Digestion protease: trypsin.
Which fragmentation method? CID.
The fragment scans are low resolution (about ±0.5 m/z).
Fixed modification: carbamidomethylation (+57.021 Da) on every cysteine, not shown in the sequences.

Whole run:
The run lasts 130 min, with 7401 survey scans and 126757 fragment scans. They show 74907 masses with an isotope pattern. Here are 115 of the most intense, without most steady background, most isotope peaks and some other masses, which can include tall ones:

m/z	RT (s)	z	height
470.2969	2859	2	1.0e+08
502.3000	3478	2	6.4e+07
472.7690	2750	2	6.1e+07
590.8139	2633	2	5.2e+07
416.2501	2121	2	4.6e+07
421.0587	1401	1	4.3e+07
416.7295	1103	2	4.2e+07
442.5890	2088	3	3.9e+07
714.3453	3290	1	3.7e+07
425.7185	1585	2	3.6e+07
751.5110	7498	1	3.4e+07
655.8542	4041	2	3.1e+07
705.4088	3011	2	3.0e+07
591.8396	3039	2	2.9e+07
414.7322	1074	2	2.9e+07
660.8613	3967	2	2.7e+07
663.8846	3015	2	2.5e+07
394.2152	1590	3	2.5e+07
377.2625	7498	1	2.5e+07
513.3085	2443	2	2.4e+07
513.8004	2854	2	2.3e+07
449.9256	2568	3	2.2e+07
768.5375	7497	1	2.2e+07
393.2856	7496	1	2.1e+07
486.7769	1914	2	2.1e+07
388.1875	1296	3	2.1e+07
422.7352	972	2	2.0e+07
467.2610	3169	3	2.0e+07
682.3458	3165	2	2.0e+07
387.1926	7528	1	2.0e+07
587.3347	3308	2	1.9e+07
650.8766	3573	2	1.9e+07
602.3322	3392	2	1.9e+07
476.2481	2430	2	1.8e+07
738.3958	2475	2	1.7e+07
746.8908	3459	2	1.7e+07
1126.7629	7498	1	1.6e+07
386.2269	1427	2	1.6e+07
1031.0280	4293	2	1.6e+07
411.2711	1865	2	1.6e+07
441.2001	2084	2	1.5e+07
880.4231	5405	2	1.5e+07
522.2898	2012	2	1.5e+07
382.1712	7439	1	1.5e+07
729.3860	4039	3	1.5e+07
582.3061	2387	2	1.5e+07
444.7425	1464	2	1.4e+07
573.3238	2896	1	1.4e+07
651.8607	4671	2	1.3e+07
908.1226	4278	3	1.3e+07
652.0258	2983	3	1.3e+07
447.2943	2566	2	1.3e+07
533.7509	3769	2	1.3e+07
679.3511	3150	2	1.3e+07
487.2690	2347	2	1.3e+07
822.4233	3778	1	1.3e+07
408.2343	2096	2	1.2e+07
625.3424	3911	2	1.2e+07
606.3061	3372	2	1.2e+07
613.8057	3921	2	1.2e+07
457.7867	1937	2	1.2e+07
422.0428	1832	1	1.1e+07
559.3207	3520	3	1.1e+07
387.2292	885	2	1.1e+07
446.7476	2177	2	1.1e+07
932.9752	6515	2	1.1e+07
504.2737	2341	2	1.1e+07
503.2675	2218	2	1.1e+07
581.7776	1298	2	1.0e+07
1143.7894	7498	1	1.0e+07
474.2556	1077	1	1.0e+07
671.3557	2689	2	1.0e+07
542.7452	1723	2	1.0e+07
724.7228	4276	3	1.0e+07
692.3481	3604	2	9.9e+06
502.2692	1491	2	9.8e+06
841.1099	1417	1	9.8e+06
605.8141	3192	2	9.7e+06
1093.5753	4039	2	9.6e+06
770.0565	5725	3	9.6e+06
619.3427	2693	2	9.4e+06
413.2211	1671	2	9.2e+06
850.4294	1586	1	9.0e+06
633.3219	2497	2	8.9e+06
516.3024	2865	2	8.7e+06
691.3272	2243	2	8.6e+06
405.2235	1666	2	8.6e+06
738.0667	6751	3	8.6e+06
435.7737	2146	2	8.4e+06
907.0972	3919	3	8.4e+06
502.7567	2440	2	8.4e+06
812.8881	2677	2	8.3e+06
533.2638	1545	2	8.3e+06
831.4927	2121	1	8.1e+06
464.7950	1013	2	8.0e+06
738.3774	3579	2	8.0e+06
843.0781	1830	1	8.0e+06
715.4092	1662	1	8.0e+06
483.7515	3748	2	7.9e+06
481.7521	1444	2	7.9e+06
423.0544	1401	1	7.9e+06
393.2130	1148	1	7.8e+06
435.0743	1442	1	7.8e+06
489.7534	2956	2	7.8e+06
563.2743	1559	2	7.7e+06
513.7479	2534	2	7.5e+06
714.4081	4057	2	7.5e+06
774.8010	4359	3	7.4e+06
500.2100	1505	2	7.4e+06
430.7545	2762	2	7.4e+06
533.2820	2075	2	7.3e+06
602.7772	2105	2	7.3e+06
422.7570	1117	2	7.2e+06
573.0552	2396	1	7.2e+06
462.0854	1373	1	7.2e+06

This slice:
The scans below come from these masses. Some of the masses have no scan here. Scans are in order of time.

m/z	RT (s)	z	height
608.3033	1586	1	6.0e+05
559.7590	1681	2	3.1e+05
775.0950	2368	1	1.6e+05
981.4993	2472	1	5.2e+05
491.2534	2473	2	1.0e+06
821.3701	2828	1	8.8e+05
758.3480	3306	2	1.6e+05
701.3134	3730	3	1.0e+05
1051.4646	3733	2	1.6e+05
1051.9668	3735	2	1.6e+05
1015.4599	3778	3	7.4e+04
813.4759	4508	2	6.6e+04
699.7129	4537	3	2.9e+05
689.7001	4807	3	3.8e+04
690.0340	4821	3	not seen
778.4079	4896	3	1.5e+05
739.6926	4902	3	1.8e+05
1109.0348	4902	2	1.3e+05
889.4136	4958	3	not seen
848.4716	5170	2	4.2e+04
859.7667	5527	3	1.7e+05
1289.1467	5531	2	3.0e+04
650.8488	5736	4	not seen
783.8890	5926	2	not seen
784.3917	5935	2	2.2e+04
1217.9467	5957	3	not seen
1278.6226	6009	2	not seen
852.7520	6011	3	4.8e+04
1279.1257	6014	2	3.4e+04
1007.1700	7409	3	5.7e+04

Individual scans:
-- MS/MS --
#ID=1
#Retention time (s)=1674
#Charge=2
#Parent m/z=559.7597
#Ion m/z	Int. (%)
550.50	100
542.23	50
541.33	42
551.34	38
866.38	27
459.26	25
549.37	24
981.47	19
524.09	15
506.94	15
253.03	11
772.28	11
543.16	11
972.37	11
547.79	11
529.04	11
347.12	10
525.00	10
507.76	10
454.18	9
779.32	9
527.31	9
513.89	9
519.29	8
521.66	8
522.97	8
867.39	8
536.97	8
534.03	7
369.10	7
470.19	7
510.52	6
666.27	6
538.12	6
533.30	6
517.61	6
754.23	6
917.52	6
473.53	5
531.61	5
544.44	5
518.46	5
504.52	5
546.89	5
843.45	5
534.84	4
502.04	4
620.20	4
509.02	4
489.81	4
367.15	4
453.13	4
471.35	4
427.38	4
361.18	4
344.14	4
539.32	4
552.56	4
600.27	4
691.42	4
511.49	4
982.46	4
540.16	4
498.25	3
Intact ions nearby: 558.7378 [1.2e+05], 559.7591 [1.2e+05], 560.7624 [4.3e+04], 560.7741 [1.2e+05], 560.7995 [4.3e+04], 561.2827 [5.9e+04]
Suggested sequence: HDSLFGDAEK
Probability correct: 0.98
Peaks accounted for: 347.12: y3 | 519.29: y5 | 666.27: y6 | 779.32: y7 | 866.38: y8 | 981.47: y9 | 253.03: b2 | 453.13: b4 | 600.27: b5 | 772.28: b7 | 843.45: b8 | 972.37: b9 | 754.23: b7-H2O | 550.50: p-H2O++ | 867.39: y8 isotope | 982.46: y9 isotope

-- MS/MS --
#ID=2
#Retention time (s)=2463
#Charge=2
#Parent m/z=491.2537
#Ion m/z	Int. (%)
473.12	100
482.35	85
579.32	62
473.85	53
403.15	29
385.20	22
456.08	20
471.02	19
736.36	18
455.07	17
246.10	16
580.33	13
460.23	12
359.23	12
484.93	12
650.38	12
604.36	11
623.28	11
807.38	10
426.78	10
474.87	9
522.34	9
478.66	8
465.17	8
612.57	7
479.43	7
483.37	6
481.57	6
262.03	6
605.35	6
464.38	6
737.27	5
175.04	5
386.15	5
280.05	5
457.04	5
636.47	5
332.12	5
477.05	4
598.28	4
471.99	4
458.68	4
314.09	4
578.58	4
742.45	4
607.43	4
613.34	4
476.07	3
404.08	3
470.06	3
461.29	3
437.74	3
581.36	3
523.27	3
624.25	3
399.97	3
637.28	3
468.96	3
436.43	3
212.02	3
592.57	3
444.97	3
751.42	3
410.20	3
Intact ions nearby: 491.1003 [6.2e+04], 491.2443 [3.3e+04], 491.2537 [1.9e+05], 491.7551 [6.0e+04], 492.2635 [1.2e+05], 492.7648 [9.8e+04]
Suggested sequence: [+42.0106]-STTAGYLAR
Probability correct: 0.99
Peaks accounted for: 175.04: y1 | 246.10: y2 | 359.23: y3 | 522.34: y4 | 579.32: y5 | 650.38: y6 | 751.42: y7 | 426.78: y8++ | 332.12: b3 | 403.15: b4 | 460.23: b5 | 623.28: b6 | 736.36: b7 | 807.38: b8 | 314.09: b3-H2O | 385.20: b4-H2O | 482.35: p-H2O++ | 386.15: b4-H2O isotope | 404.08: b4 isotope | 461.29: b5 isotope | 523.27: y4 isotope | 580.33: y5 isotope | 624.25: b6 isotope | 737.27: b7 isotope

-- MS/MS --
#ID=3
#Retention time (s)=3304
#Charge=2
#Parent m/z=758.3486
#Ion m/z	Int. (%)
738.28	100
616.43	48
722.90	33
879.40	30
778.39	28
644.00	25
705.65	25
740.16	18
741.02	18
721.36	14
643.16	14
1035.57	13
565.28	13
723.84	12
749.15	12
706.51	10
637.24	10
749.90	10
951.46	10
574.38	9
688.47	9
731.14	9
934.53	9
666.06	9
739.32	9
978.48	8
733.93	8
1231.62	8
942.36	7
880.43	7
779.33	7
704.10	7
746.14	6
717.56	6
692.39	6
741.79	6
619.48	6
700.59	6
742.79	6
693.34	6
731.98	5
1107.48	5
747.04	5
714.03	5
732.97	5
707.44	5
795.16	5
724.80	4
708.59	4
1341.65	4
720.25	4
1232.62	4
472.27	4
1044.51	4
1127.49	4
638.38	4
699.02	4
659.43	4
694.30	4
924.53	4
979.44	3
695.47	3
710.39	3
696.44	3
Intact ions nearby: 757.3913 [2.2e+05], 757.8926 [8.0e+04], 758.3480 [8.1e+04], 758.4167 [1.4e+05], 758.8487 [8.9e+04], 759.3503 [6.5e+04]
Suggested sequence: GGYMEVTGFNADVR
Probability correct: 0.99
Peaks accounted for: 574.38: y5 | 721.36: y6 | 778.39: y7 | 879.40: y8 | 978.48: y9 | 1107.48: y10 | 637.24: b6 | 738.28: b7 | 942.36: b9 | 1127.49: b11 | 1341.65: b13 | 720.25: b7-H2O | 710.39: a7 | 749.15: p-H2O++ | 638.38: b6 isotope | 739.32: b7 isotope | 779.33: y7 isotope | 880.43: y8 isotope | 979.44: y9 isotope

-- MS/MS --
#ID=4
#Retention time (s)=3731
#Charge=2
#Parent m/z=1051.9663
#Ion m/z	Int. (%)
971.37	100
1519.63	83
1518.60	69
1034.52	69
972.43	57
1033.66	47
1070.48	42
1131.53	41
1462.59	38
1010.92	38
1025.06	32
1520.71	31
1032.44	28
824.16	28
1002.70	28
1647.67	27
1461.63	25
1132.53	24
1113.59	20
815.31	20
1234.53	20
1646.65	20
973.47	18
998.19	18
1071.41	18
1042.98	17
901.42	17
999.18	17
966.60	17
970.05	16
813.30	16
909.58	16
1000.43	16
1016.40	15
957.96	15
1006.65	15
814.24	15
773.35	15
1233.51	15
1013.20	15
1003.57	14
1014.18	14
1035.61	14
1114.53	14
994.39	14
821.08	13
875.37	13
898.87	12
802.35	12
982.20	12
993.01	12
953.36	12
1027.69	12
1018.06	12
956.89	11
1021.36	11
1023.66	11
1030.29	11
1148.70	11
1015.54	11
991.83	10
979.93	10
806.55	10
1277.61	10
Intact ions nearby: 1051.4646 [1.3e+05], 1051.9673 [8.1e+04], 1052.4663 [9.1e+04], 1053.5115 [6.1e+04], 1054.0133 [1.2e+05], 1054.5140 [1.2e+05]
Suggested sequence: GLDGIQGPMYVGTGCCFNR isolated at M+1
Probability correct: 0.90
Peaks accounted for: 813.30: y6 | 971.37: y8 | 1070.48: y9 | 1233.51: y10 | 1461.63: y12 | 1518.60: y13 | 1646.65: y14 | 966.60: y17++ | 1032.44: b10 | 1131.53: b11 | 953.36: y8-H2O | 1015.54: b10-NH3 | 1113.59: b11-H2O | 972.43: y8 isotope | 1071.41: y9 isotope | 1132.53: b11 isotope

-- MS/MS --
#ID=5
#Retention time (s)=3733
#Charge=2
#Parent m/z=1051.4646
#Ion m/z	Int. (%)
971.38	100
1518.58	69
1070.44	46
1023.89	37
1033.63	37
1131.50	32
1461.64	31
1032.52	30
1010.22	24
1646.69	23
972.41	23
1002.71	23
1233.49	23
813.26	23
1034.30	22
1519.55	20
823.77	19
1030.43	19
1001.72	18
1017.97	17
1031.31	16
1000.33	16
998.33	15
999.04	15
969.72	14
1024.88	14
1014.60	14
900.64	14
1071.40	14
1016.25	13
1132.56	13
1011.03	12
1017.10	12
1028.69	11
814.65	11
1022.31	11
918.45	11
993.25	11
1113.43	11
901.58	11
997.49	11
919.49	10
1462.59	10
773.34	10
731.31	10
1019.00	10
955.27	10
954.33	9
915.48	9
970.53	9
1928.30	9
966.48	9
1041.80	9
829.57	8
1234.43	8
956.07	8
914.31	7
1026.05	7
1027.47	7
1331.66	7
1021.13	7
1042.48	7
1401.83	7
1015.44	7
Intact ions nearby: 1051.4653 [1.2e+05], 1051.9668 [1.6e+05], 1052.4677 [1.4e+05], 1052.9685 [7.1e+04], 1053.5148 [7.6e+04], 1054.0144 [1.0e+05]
Suggested sequence: GLDGIQGPMYVGTGCCFNR
Probability correct: 0.99
Peaks accounted for: 813.26: y6 | 914.31: y7 | 971.38: y8 | 1070.44: y9 | 1233.49: y10 | 1461.64: y12 | 731.31: y12++ | 1518.58: y13 | 1646.69: y14 | 823.77: y14++ | 966.48: y17++ | 1032.52: b10 | 1131.50: b11 | 954.33: y8-NH3 | 1113.43: b11-H2O | 1042.48: p-H2O++ | 972.41: y8 isotope | 1071.40: y9 isotope | 1132.56: b11 isotope | 1234.43: y10 isotope | 1462.59: y12 isotope | 1519.55: y13 isotope

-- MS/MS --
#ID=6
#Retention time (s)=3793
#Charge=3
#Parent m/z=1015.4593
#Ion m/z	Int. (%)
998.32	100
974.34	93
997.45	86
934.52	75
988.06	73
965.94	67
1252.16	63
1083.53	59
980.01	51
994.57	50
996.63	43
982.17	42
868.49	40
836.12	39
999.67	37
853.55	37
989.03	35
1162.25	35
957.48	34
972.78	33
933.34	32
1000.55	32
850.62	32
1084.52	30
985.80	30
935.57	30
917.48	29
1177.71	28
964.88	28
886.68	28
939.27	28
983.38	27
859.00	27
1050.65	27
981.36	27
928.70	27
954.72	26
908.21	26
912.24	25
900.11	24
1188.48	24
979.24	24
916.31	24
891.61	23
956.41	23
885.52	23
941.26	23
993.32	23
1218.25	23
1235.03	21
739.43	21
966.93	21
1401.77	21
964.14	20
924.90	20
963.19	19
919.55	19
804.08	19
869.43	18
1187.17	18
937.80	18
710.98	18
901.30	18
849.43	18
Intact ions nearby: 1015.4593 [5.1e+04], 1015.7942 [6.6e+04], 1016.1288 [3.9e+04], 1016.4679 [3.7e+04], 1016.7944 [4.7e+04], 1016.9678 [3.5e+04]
Suggested sequence: LEGNEEETFKPAIEQDMGSAEEAYAGTK
Probability correct: 0.90
Peaks accounted for: 739.43: y7 | 868.49: y8 | 939.27: y9 | 1083.53: y11 | 850.62: y16++ | 934.52: y18++ | 998.32: y19++ | 1187.17: y22++ | 1401.77: y26++ | 1177.71: b10 | 981.36: b17++ | 1218.25: b22++ | 869.43: y8 isotope | 1084.52: y11 isotope

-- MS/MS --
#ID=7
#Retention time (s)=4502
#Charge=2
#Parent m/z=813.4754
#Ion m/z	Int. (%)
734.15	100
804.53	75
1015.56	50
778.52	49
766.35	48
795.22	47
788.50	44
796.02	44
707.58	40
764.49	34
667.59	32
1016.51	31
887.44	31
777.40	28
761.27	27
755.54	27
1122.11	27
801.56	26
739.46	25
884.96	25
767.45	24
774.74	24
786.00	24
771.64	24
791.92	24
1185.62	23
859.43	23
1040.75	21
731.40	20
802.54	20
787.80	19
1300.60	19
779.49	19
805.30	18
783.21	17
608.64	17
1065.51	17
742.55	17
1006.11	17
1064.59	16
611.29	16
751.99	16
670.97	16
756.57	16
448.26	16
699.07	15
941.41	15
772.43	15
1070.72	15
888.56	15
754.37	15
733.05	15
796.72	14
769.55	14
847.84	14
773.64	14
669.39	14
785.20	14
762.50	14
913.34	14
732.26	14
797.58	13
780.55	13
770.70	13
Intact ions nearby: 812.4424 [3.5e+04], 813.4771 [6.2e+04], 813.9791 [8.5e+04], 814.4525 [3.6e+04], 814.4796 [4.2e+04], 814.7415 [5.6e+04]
Suggested sequence: VLLDGIQVNLLETAK
Probability correct: 0.99
Peaks accounted for: 448.26: y4 | 788.50: y7 | 887.44: y8 | 1015.56: y9 | 1185.62: y11 | 1300.60: y12 | 707.58: y13++ | 611.29: b6 | 739.46: b7 | 1065.51: b10 | 804.53: p-H2O++ | 888.56: y8 isotope | 1016.51: y9 isotope

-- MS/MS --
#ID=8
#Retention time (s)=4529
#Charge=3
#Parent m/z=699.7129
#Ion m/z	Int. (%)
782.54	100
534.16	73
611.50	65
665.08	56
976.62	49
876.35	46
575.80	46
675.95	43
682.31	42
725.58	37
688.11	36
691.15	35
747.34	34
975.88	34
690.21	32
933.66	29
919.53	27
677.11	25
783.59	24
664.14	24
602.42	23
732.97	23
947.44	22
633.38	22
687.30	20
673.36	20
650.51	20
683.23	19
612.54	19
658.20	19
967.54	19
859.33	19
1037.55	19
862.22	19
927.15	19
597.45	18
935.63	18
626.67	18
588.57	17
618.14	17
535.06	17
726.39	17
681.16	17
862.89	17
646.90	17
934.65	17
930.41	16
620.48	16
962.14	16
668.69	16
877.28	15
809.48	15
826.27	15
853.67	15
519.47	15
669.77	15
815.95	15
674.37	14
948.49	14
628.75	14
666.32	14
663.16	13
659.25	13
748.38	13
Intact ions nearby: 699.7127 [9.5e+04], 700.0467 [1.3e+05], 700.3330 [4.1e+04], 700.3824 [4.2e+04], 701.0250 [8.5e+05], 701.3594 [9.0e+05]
Suggested sequence: KVPEIEIIDIAENVCNLK
Probability correct: 0.99
Peaks accounted for: 534.16: y4 | 633.38: y5 | 747.34: y6 | 876.35: y7 | 947.44: y8 | 935.63: y16++ | 809.48: b7 | 1037.55: b9 | 519.47: b9++ | 575.80: b10++ | 611.50: b11++ | 675.95: b12++ | 732.97: b13++ | 782.54: b14++ | 919.53: b16++ | 975.88: b17++ | 859.33: y7-NH3 | 930.41: y8-NH3 | 535.06: y4 isotope | 748.38: y6 isotope | 877.28: y7 isotope | 948.49: y8 isotope

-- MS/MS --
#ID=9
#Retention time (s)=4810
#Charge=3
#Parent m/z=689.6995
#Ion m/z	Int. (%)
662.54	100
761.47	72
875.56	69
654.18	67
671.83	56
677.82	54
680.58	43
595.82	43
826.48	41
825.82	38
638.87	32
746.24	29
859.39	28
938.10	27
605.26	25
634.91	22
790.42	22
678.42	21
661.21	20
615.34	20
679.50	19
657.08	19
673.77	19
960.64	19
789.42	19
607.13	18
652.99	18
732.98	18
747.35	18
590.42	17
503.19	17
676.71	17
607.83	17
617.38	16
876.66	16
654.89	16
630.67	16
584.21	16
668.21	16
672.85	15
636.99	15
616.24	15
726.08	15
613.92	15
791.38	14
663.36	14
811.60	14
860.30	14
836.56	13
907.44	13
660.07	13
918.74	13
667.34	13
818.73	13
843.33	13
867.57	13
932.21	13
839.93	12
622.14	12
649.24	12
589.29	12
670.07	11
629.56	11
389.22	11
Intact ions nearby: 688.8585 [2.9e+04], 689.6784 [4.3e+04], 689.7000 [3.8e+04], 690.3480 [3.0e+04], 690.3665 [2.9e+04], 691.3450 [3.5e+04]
Suggested sequence: FGQSAVFVASTLLENGGTLR
Probability correct: 0.90
Peaks accounted for: 389.22: y3 | 503.19: y5 | 617.38: y6 | 746.24: y7 | 859.39: y8 | 932.21: y18++ | 960.64: y19++ | 590.42: b6 | 836.56: b8 | 907.44: b9 | 726.08: b14++ | 811.60: b16++ | 839.93: b17++ | 595.82: b12-H2O++ | 747.35: y7 isotope | 860.30: y8 isotope

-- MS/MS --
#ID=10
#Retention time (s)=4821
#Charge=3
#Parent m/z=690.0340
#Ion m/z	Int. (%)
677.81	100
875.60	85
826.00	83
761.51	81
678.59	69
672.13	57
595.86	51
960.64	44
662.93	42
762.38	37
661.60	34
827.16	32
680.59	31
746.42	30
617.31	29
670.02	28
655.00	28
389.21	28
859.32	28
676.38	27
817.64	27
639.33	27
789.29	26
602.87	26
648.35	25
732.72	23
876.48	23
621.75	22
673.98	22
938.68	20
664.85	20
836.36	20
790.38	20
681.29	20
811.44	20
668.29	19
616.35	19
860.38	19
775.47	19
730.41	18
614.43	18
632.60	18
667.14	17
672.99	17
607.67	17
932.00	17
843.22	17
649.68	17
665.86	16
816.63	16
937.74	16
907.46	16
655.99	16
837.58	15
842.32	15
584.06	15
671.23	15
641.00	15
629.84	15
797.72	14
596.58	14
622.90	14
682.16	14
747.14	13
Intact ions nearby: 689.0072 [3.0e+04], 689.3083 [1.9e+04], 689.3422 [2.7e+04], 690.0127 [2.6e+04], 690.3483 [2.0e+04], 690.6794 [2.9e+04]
Suggested sequence: FGQSAVFVASTLLENGGTLR isolated at M+1
Probability correct: 0.75
Other possibilities: something unlisted (0.25)
Peaks accounted for: 389.21: y3 | 617.31: y6 | 746.42: y7 | 859.32: y8 | 616.35: y12++ | 932.00: y18++ | 960.64: y19++ | 836.36: b8 | 907.46: b9 | 661.60: b13++ | 811.44: b16++ | 595.86: b12-H2O++ | 860.38: y8 isotope

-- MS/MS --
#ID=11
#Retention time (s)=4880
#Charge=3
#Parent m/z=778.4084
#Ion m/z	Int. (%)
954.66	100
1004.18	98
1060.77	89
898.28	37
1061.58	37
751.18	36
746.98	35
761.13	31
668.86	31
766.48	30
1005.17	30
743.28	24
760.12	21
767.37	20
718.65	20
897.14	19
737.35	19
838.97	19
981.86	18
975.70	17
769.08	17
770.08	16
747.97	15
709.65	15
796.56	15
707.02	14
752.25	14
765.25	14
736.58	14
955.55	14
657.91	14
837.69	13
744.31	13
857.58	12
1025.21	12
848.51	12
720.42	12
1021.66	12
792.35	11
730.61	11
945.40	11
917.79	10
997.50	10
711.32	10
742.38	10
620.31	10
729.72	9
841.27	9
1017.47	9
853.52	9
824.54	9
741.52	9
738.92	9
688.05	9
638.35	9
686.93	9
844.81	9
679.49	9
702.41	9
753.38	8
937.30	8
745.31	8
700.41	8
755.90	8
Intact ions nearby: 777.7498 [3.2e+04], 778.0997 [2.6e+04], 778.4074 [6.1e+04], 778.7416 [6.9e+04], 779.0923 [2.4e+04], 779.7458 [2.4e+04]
Suggested sequence: VNLVDSNVRPLEVFMCSVVR
Probability correct: 0.99
Peaks accounted for: 751.18: y6 | 898.28: y7 | 746.98: y12++ | 796.56: y13++ | 853.52: y14++ | 897.14: y15++ | 954.66: y16++ | 1004.18: y17++ | 1060.77: y18++ | 742.38: b7 | 718.65: b13++ | 857.58: b15++ | 620.31: y5 or y10++ | 668.86: y11++ or b12++ | 997.50: y8 or b9 | 752.25: y6 isotope

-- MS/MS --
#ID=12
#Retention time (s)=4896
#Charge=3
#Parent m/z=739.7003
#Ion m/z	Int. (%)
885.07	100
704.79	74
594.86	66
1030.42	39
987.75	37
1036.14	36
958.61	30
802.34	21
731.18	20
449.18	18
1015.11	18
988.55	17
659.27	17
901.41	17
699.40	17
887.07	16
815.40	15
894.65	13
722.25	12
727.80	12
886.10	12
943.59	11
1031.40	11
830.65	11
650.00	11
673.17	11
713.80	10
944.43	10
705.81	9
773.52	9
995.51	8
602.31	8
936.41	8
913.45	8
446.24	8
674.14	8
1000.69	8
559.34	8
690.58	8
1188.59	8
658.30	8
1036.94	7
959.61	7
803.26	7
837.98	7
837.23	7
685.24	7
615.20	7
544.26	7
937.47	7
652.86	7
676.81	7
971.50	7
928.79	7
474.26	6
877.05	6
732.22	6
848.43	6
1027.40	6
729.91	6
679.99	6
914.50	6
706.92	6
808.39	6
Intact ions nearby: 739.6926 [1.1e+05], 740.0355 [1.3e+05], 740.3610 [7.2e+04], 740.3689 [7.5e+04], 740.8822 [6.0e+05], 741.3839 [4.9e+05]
Suggested sequence: STLFPNFGSMFSVAEQQQAK
Probability correct: 0.90
Peaks accounted for: 474.26: y4 | 602.31: y5 | 731.18: y6 | 802.34: y7 | 901.41: y8 | 885.07: y16++ | 958.61: y17++ | 1015.11: y18++ | 449.18: b4 | 615.20: b11++ | 659.27: b12++ | 808.39: b15++ | 936.41: b17++ | 1000.69: b18++ | 1036.14: b19++ | 971.50: y9-NH3 | 559.34: y10-H2O++ | 699.40: b13-H2O++ | 732.22: y6 isotope | 803.26: y7 isotope

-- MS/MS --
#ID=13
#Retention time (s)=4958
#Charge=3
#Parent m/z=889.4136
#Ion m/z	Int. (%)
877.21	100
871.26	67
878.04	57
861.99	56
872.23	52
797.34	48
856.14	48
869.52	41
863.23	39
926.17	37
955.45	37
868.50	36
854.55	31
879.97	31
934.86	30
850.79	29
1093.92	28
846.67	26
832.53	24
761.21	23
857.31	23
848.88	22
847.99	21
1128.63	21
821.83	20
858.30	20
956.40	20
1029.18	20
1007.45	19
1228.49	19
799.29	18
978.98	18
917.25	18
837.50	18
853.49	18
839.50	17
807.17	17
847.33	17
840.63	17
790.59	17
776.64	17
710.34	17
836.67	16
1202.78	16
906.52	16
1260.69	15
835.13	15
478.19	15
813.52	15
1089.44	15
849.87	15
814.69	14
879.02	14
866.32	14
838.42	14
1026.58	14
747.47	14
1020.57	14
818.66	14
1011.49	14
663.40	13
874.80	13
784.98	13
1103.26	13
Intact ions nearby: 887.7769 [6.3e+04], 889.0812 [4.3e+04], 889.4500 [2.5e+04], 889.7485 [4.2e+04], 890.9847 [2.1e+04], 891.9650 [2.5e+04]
Suggested sequence: YYDEAHAIVYVIDSASASTFEDAK isolated at M+1
Probability correct: 0.90
Peaks accounted for: 710.34: y6 | 797.34: y7 | 868.50: y8 | 955.45: y9 | 1026.58: y10 | 1228.49: y12 | 856.14: b15++ | 934.86: b17++ | 1029.18: b19++ | 926.17: b17-H2O++ | 956.40: y9 isotope

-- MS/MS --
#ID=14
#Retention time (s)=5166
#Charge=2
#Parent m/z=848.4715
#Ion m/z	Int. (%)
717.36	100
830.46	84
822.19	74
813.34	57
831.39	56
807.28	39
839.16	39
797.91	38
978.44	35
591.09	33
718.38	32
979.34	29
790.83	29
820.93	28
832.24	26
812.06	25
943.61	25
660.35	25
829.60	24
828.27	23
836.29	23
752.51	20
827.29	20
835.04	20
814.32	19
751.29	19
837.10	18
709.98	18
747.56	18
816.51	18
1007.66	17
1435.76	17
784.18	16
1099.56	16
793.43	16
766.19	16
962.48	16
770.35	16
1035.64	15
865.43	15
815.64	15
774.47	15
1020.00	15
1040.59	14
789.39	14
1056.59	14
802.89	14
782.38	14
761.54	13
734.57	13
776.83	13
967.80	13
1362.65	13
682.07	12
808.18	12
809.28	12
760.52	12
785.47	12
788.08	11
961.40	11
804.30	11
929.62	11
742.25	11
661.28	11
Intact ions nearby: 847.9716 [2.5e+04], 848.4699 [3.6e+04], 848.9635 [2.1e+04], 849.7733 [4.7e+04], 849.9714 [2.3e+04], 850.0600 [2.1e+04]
Suggested sequence: VYFNDLLIGGLTELK isolated at M+1
Probability correct: 0.85
Other possibilities: something unlisted (0.15)
Peaks accounted for: 660.35: y6 | 717.36: y7 | 830.46: y8 | 943.61: y9 | 1056.59: y10 | 865.43: b7 | 978.44: b8 | 1035.64: b9 | 1435.76: b13 | 839.16: p-H2O++ | 661.28: y6 isotope | 718.38: y7 isotope | 831.39: y8 isotope

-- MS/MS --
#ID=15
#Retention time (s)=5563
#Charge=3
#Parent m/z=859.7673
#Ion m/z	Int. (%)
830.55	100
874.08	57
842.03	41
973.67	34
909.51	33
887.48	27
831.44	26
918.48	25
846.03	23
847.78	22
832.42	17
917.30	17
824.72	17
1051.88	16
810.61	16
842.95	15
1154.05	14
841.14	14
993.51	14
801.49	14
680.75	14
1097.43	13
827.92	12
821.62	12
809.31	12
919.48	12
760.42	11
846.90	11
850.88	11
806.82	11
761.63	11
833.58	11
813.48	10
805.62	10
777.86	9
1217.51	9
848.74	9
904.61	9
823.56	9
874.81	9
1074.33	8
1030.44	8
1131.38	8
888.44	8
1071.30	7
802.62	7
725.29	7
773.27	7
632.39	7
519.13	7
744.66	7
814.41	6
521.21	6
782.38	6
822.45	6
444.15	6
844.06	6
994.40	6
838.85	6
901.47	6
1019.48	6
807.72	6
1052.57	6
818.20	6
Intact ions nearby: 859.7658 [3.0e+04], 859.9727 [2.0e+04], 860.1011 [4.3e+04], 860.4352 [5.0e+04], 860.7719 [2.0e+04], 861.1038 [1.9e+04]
Suggested sequence: EEFLIQASPSDPDNFPFVLLGNK
Probability correct: 0.90
Peaks accounted for: 887.48: y8 | 680.75: y12++ | 830.55: y15++ | 874.08: y16++ | 909.51: y17++ | 973.67: y18++ | 1030.44: y19++ | 519.13: b4 | 760.42: b6 | 918.48: b8 | 1217.51: b11 | 846.03: b15++ | 1074.33: b19++ | 813.48: b7-H2O | 901.47: b8-NH3 | 888.44: y8 isotope | 919.48: b8 isotope

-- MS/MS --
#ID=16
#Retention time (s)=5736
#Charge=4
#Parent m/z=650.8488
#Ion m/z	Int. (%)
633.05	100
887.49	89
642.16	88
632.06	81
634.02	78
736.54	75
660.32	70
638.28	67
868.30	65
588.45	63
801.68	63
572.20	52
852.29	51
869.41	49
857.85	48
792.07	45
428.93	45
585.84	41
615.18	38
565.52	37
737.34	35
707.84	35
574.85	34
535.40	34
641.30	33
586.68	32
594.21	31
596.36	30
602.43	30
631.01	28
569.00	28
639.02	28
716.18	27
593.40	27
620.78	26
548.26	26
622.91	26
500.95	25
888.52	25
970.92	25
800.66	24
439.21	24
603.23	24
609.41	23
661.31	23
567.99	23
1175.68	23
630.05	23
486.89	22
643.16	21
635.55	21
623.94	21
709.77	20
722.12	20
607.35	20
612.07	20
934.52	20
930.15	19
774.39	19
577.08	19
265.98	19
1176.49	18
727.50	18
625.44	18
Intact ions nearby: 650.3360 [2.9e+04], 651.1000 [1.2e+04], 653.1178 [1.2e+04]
Suggested sequence: IINDNFGIIEGLMTTVHAITATQK
Probability correct: 0.99
Peaks accounted for: 548.26: y5 | 535.40: y10++ | 585.84: y11++ | 707.84: y13++ | 736.54: y14++ | 857.85: y16++ | 572.20: y16+++ | 774.39: b7 | 887.49: b8 | 970.92: b18++ | 727.50: y14-H2O++ | 439.21: b4-NH3 | 641.30: b12-H2O++ | 888.52: b8 isotope

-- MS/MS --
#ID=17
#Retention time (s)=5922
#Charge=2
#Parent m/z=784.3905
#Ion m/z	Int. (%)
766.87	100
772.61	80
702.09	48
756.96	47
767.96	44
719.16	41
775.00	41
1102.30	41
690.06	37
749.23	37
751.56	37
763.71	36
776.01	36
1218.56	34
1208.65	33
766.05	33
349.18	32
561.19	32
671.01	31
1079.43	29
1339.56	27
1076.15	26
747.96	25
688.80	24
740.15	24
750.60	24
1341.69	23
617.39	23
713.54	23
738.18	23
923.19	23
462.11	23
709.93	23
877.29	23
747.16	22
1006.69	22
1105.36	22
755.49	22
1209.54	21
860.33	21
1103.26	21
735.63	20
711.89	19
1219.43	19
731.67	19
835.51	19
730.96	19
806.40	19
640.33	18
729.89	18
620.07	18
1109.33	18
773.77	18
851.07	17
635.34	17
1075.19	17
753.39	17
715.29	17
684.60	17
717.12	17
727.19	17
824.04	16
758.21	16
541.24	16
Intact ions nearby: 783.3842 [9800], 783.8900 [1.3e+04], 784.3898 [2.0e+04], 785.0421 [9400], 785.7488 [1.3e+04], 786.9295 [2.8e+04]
Suggested sequence: NLMEEFLEVLDSK isolated at M+1
Probability correct: 0.99
Peaks accounted for: 349.18: y3 | 462.11: y4 | 561.19: y5 | 690.06: y6 | 1079.43: y9 | 1208.65: y10 | 1339.56: y11 | 617.39: b5 | 877.29: b7 | 1105.36: b9 | 1218.56: b10 | 747.16: b6-NH3 | 860.33: b7-NH3 | 775.00: p-H2O++ | 1209.54: y10 isotope | 1219.43: b10 isotope

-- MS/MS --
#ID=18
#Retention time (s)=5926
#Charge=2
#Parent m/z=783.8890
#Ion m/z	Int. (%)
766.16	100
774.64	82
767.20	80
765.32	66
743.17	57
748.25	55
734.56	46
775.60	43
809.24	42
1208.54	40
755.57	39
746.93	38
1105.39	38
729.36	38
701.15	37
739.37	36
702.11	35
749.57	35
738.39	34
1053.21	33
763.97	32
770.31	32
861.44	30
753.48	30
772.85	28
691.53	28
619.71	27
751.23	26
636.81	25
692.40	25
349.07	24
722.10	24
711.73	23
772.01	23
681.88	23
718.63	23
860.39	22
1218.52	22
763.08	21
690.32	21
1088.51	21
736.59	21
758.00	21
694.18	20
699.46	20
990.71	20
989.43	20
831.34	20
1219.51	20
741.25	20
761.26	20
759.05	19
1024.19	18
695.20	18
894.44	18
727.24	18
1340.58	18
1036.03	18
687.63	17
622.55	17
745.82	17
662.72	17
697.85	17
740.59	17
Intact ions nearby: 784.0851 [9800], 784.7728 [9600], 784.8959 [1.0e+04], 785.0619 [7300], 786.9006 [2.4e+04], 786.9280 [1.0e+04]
Suggested sequence: NLMEEFLEVLDSK
Probability correct: 0.99
Peaks accounted for: 349.07: y3 | 690.32: y6 | 1208.54: y10 | 1105.39: b9 | 1218.52: b10 | 860.39: b7-NH3 | 989.43: b8-NH3 | 1088.51: b9-NH3 | 774.64: p-H2O++ | 1219.51: b10 isotope

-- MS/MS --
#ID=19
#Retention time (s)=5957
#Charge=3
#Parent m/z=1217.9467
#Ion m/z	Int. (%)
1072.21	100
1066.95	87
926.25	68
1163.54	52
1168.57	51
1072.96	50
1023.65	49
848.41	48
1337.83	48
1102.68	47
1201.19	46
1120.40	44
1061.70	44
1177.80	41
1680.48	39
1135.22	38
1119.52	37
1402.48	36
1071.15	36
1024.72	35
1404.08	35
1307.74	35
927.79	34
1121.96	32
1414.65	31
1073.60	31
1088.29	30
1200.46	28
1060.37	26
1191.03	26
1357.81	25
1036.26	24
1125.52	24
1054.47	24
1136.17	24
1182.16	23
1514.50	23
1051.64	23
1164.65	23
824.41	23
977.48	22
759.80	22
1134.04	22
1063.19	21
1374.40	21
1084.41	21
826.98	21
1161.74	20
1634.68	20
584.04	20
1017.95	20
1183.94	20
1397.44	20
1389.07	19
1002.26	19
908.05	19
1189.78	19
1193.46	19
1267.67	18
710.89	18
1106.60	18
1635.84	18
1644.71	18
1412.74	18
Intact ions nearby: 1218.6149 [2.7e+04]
Suggested sequence: LAGIDLQILSAQVTQSTDFTELSNQEPWLSSMK isolated at M+1
Probability correct: 0.45
Other possibilities: LAGIDLQILSAQVTQSTDFTELSN[+0.9840]QEPWLSSMK (0.05); LAGIDLQILSAQVTQSTDFTELSNQ[+0.9840]EPWLSSMK (0.05); something unlisted (0.45)
Peaks accounted for (top candidate): 848.41: y7 | 977.48: y8 | 1357.81: y24++ | 1414.65: y25++ | 824.41: b8 | 927.79: b18++ | 1337.83: b25++ | 1402.48: b26++

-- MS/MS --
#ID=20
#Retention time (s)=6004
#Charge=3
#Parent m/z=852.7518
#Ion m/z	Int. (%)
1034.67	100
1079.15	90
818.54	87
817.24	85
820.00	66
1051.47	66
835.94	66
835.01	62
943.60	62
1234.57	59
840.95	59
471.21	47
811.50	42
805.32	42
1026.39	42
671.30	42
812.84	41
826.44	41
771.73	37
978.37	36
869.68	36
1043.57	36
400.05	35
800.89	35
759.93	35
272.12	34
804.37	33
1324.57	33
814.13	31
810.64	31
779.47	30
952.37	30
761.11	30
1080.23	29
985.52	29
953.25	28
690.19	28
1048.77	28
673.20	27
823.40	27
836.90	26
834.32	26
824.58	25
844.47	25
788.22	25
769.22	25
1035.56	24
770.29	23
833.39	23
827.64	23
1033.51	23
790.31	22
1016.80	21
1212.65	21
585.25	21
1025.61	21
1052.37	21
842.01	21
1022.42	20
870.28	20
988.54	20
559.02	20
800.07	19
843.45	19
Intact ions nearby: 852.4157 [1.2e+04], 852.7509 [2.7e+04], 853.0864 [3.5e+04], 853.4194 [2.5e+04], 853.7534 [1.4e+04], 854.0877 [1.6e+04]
Suggested sequence: VADQYLDFVCLEDGLFSLAQPR
Probability correct: 0.99
Peaks accounted for: 272.12: y2 | 400.05: y3 | 471.21: y4 | 671.30: y6 | 818.54: y7 | 988.54: y9 | 690.19: b6 | 805.32: b7 | 952.37: b8 | 1051.47: b9 | 1324.57: b11 | 869.68: b15++ | 943.60: b16++ | 1043.57: b18++ | 1079.15: b19++ | 788.22: b7-NH3 | 1033.51: b9-H2O | 804.37: b14-H2O++ | 1034.67: b18-H2O++ | 673.20: y12++ or b6-NH3 | 1052.37: b9 isotope

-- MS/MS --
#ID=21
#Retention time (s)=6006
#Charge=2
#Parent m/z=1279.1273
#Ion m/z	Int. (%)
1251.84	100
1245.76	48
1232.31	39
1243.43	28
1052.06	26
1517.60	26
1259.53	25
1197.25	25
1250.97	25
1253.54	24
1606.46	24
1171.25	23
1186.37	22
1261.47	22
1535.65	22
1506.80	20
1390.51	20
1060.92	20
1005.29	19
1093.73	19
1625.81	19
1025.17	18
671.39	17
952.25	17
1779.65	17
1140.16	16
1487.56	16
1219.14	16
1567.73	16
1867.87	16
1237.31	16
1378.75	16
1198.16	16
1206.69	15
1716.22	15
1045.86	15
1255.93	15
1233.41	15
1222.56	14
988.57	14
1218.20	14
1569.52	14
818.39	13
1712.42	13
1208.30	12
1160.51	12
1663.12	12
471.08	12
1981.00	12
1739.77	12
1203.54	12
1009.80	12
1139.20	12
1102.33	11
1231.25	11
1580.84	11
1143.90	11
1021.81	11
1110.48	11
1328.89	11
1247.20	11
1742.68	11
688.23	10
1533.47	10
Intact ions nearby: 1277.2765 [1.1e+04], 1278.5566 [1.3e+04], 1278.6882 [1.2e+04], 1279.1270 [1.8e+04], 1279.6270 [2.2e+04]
Suggested sequence: VADQYLDFVCLEDGLFSLAQPR isolated at M+1
Probability correct: 0.75
Other possibilities: something unlisted (0.25)
Peaks accounted for: 471.08: y4 | 671.39: y6 | 818.39: y7 | 988.57: y9 | 1232.31: y11 | 952.25: b8 | 1625.81: b14 | 1487.56: y13-H2O | 1867.87: b16-H2O | 1233.41: y11 isotope

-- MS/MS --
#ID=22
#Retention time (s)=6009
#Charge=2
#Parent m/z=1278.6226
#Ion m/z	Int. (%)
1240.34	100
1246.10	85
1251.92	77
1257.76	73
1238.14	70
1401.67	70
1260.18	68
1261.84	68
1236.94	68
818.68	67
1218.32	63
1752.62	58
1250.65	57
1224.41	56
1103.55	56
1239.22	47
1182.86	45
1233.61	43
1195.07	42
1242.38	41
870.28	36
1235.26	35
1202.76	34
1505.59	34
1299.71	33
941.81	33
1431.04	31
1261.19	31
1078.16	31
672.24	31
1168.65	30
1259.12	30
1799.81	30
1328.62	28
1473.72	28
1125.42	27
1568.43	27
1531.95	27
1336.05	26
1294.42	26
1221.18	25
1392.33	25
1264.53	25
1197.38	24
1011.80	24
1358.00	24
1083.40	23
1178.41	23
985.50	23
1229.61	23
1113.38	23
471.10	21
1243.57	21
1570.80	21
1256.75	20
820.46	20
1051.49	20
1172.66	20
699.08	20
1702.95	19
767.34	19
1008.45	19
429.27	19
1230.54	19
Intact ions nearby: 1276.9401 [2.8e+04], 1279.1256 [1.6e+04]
The same neutral mass as scan 20, in a different charge state and at about the same time. Shared peaks include that scan's b9, y4 and y7.
Suggested sequence: VADQYLDFVCLEDGLFSLAQPR
Probability correct: 0.60
Other possibilities: something unlisted (0.40)
Peaks accounted for: 471.10: y4 | 818.68: y7 | 1103.55: y10 | 1505.59: y13 | 1051.49: b9 | 1568.43: b13 | 1328.62: y12-NH3 | 672.24: b6-H2O

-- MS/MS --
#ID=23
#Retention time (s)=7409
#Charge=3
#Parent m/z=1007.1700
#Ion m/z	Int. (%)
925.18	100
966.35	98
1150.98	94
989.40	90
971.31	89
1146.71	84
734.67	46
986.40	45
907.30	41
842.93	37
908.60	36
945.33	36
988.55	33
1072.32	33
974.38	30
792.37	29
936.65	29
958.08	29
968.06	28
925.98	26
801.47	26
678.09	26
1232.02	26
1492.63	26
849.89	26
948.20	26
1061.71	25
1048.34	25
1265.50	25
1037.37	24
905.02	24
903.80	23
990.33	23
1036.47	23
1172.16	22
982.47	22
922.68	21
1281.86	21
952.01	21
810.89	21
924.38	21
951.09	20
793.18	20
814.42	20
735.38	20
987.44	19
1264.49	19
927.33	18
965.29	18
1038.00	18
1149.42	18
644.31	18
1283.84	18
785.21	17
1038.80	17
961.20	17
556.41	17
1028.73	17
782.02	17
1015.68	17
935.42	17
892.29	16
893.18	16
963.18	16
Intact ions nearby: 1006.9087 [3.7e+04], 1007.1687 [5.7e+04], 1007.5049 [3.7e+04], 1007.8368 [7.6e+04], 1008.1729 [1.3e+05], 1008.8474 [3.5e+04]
Suggested sequence: DLVM[+15.9949]LLFETSLLTSGFSLEDPNTFGTR
Probability correct: 0.90
Peaks accounted for: 792.37: y7 | 907.30: y8 | 1036.47: y9 | 1149.42: y10 | 971.31: y18++ | 1492.63: b13 | 892.29: b16++

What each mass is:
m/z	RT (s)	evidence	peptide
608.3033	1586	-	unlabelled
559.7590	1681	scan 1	HDSLFGDAEK
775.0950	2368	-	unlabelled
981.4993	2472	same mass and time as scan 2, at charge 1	[+42.0106]-STTAGYLAR
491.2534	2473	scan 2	[+42.0106]-STTAGYLAR
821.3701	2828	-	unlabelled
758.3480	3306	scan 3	GGYMEVTGFNADVR
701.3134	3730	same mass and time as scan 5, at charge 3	GLDGIQGPMYVGTGCCFNR
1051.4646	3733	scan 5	GLDGIQGPMYVGTGCCFNR
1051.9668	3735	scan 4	GLDGIQGPMYVGTGCCFNR isolated at M+1
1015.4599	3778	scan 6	LEGNEEETFKPAIEQDMGSAEEAYAGTK
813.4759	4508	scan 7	VLLDGIQVNLLETAK
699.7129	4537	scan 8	KVPEIEIIDIAENVCNLK
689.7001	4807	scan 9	FGQSAVFVASTLLENGGTLR
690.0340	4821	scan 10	FGQSAVFVASTLLENGGTLR isolated at M+1 (uncertain)
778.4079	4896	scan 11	VNLVDSNVRPLEVFMCSVVR
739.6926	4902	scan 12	STLFPNFGSMFSVAEQQQAK
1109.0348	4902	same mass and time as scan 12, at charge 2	STLFPNFGSMFSVAEQQQAK
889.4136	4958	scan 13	YYDEAHAIVYVIDSASASTFEDAK isolated at M+1
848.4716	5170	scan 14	VYFNDLLIGGLTELK isolated at M+1
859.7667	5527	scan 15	EEFLIQASPSDPDNFPFVLLGNK
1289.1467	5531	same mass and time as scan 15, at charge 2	EEFLIQASPSDPDNFPFVLLGNK
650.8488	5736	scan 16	IINDNFGIIEGLMTTVHAITATQK
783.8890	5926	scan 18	NLMEEFLEVLDSK
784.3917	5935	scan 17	NLMEEFLEVLDSK isolated at M+1
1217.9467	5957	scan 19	LAGIDLQILSAQVTQSTDFTELSNQEPWLSSMK isolated at M+1 (only a guess)
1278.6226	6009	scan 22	VADQYLDFVCLEDGLFSLAQPR (uncertain)
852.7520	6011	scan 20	VADQYLDFVCLEDGLFSLAQPR
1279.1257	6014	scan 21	VADQYLDFVCLEDGLFSLAQPR isolated at M+1 (uncertain)
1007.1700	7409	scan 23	DLVM[+15.9949]LLFETSLLTSGFSLEDPNTFGTR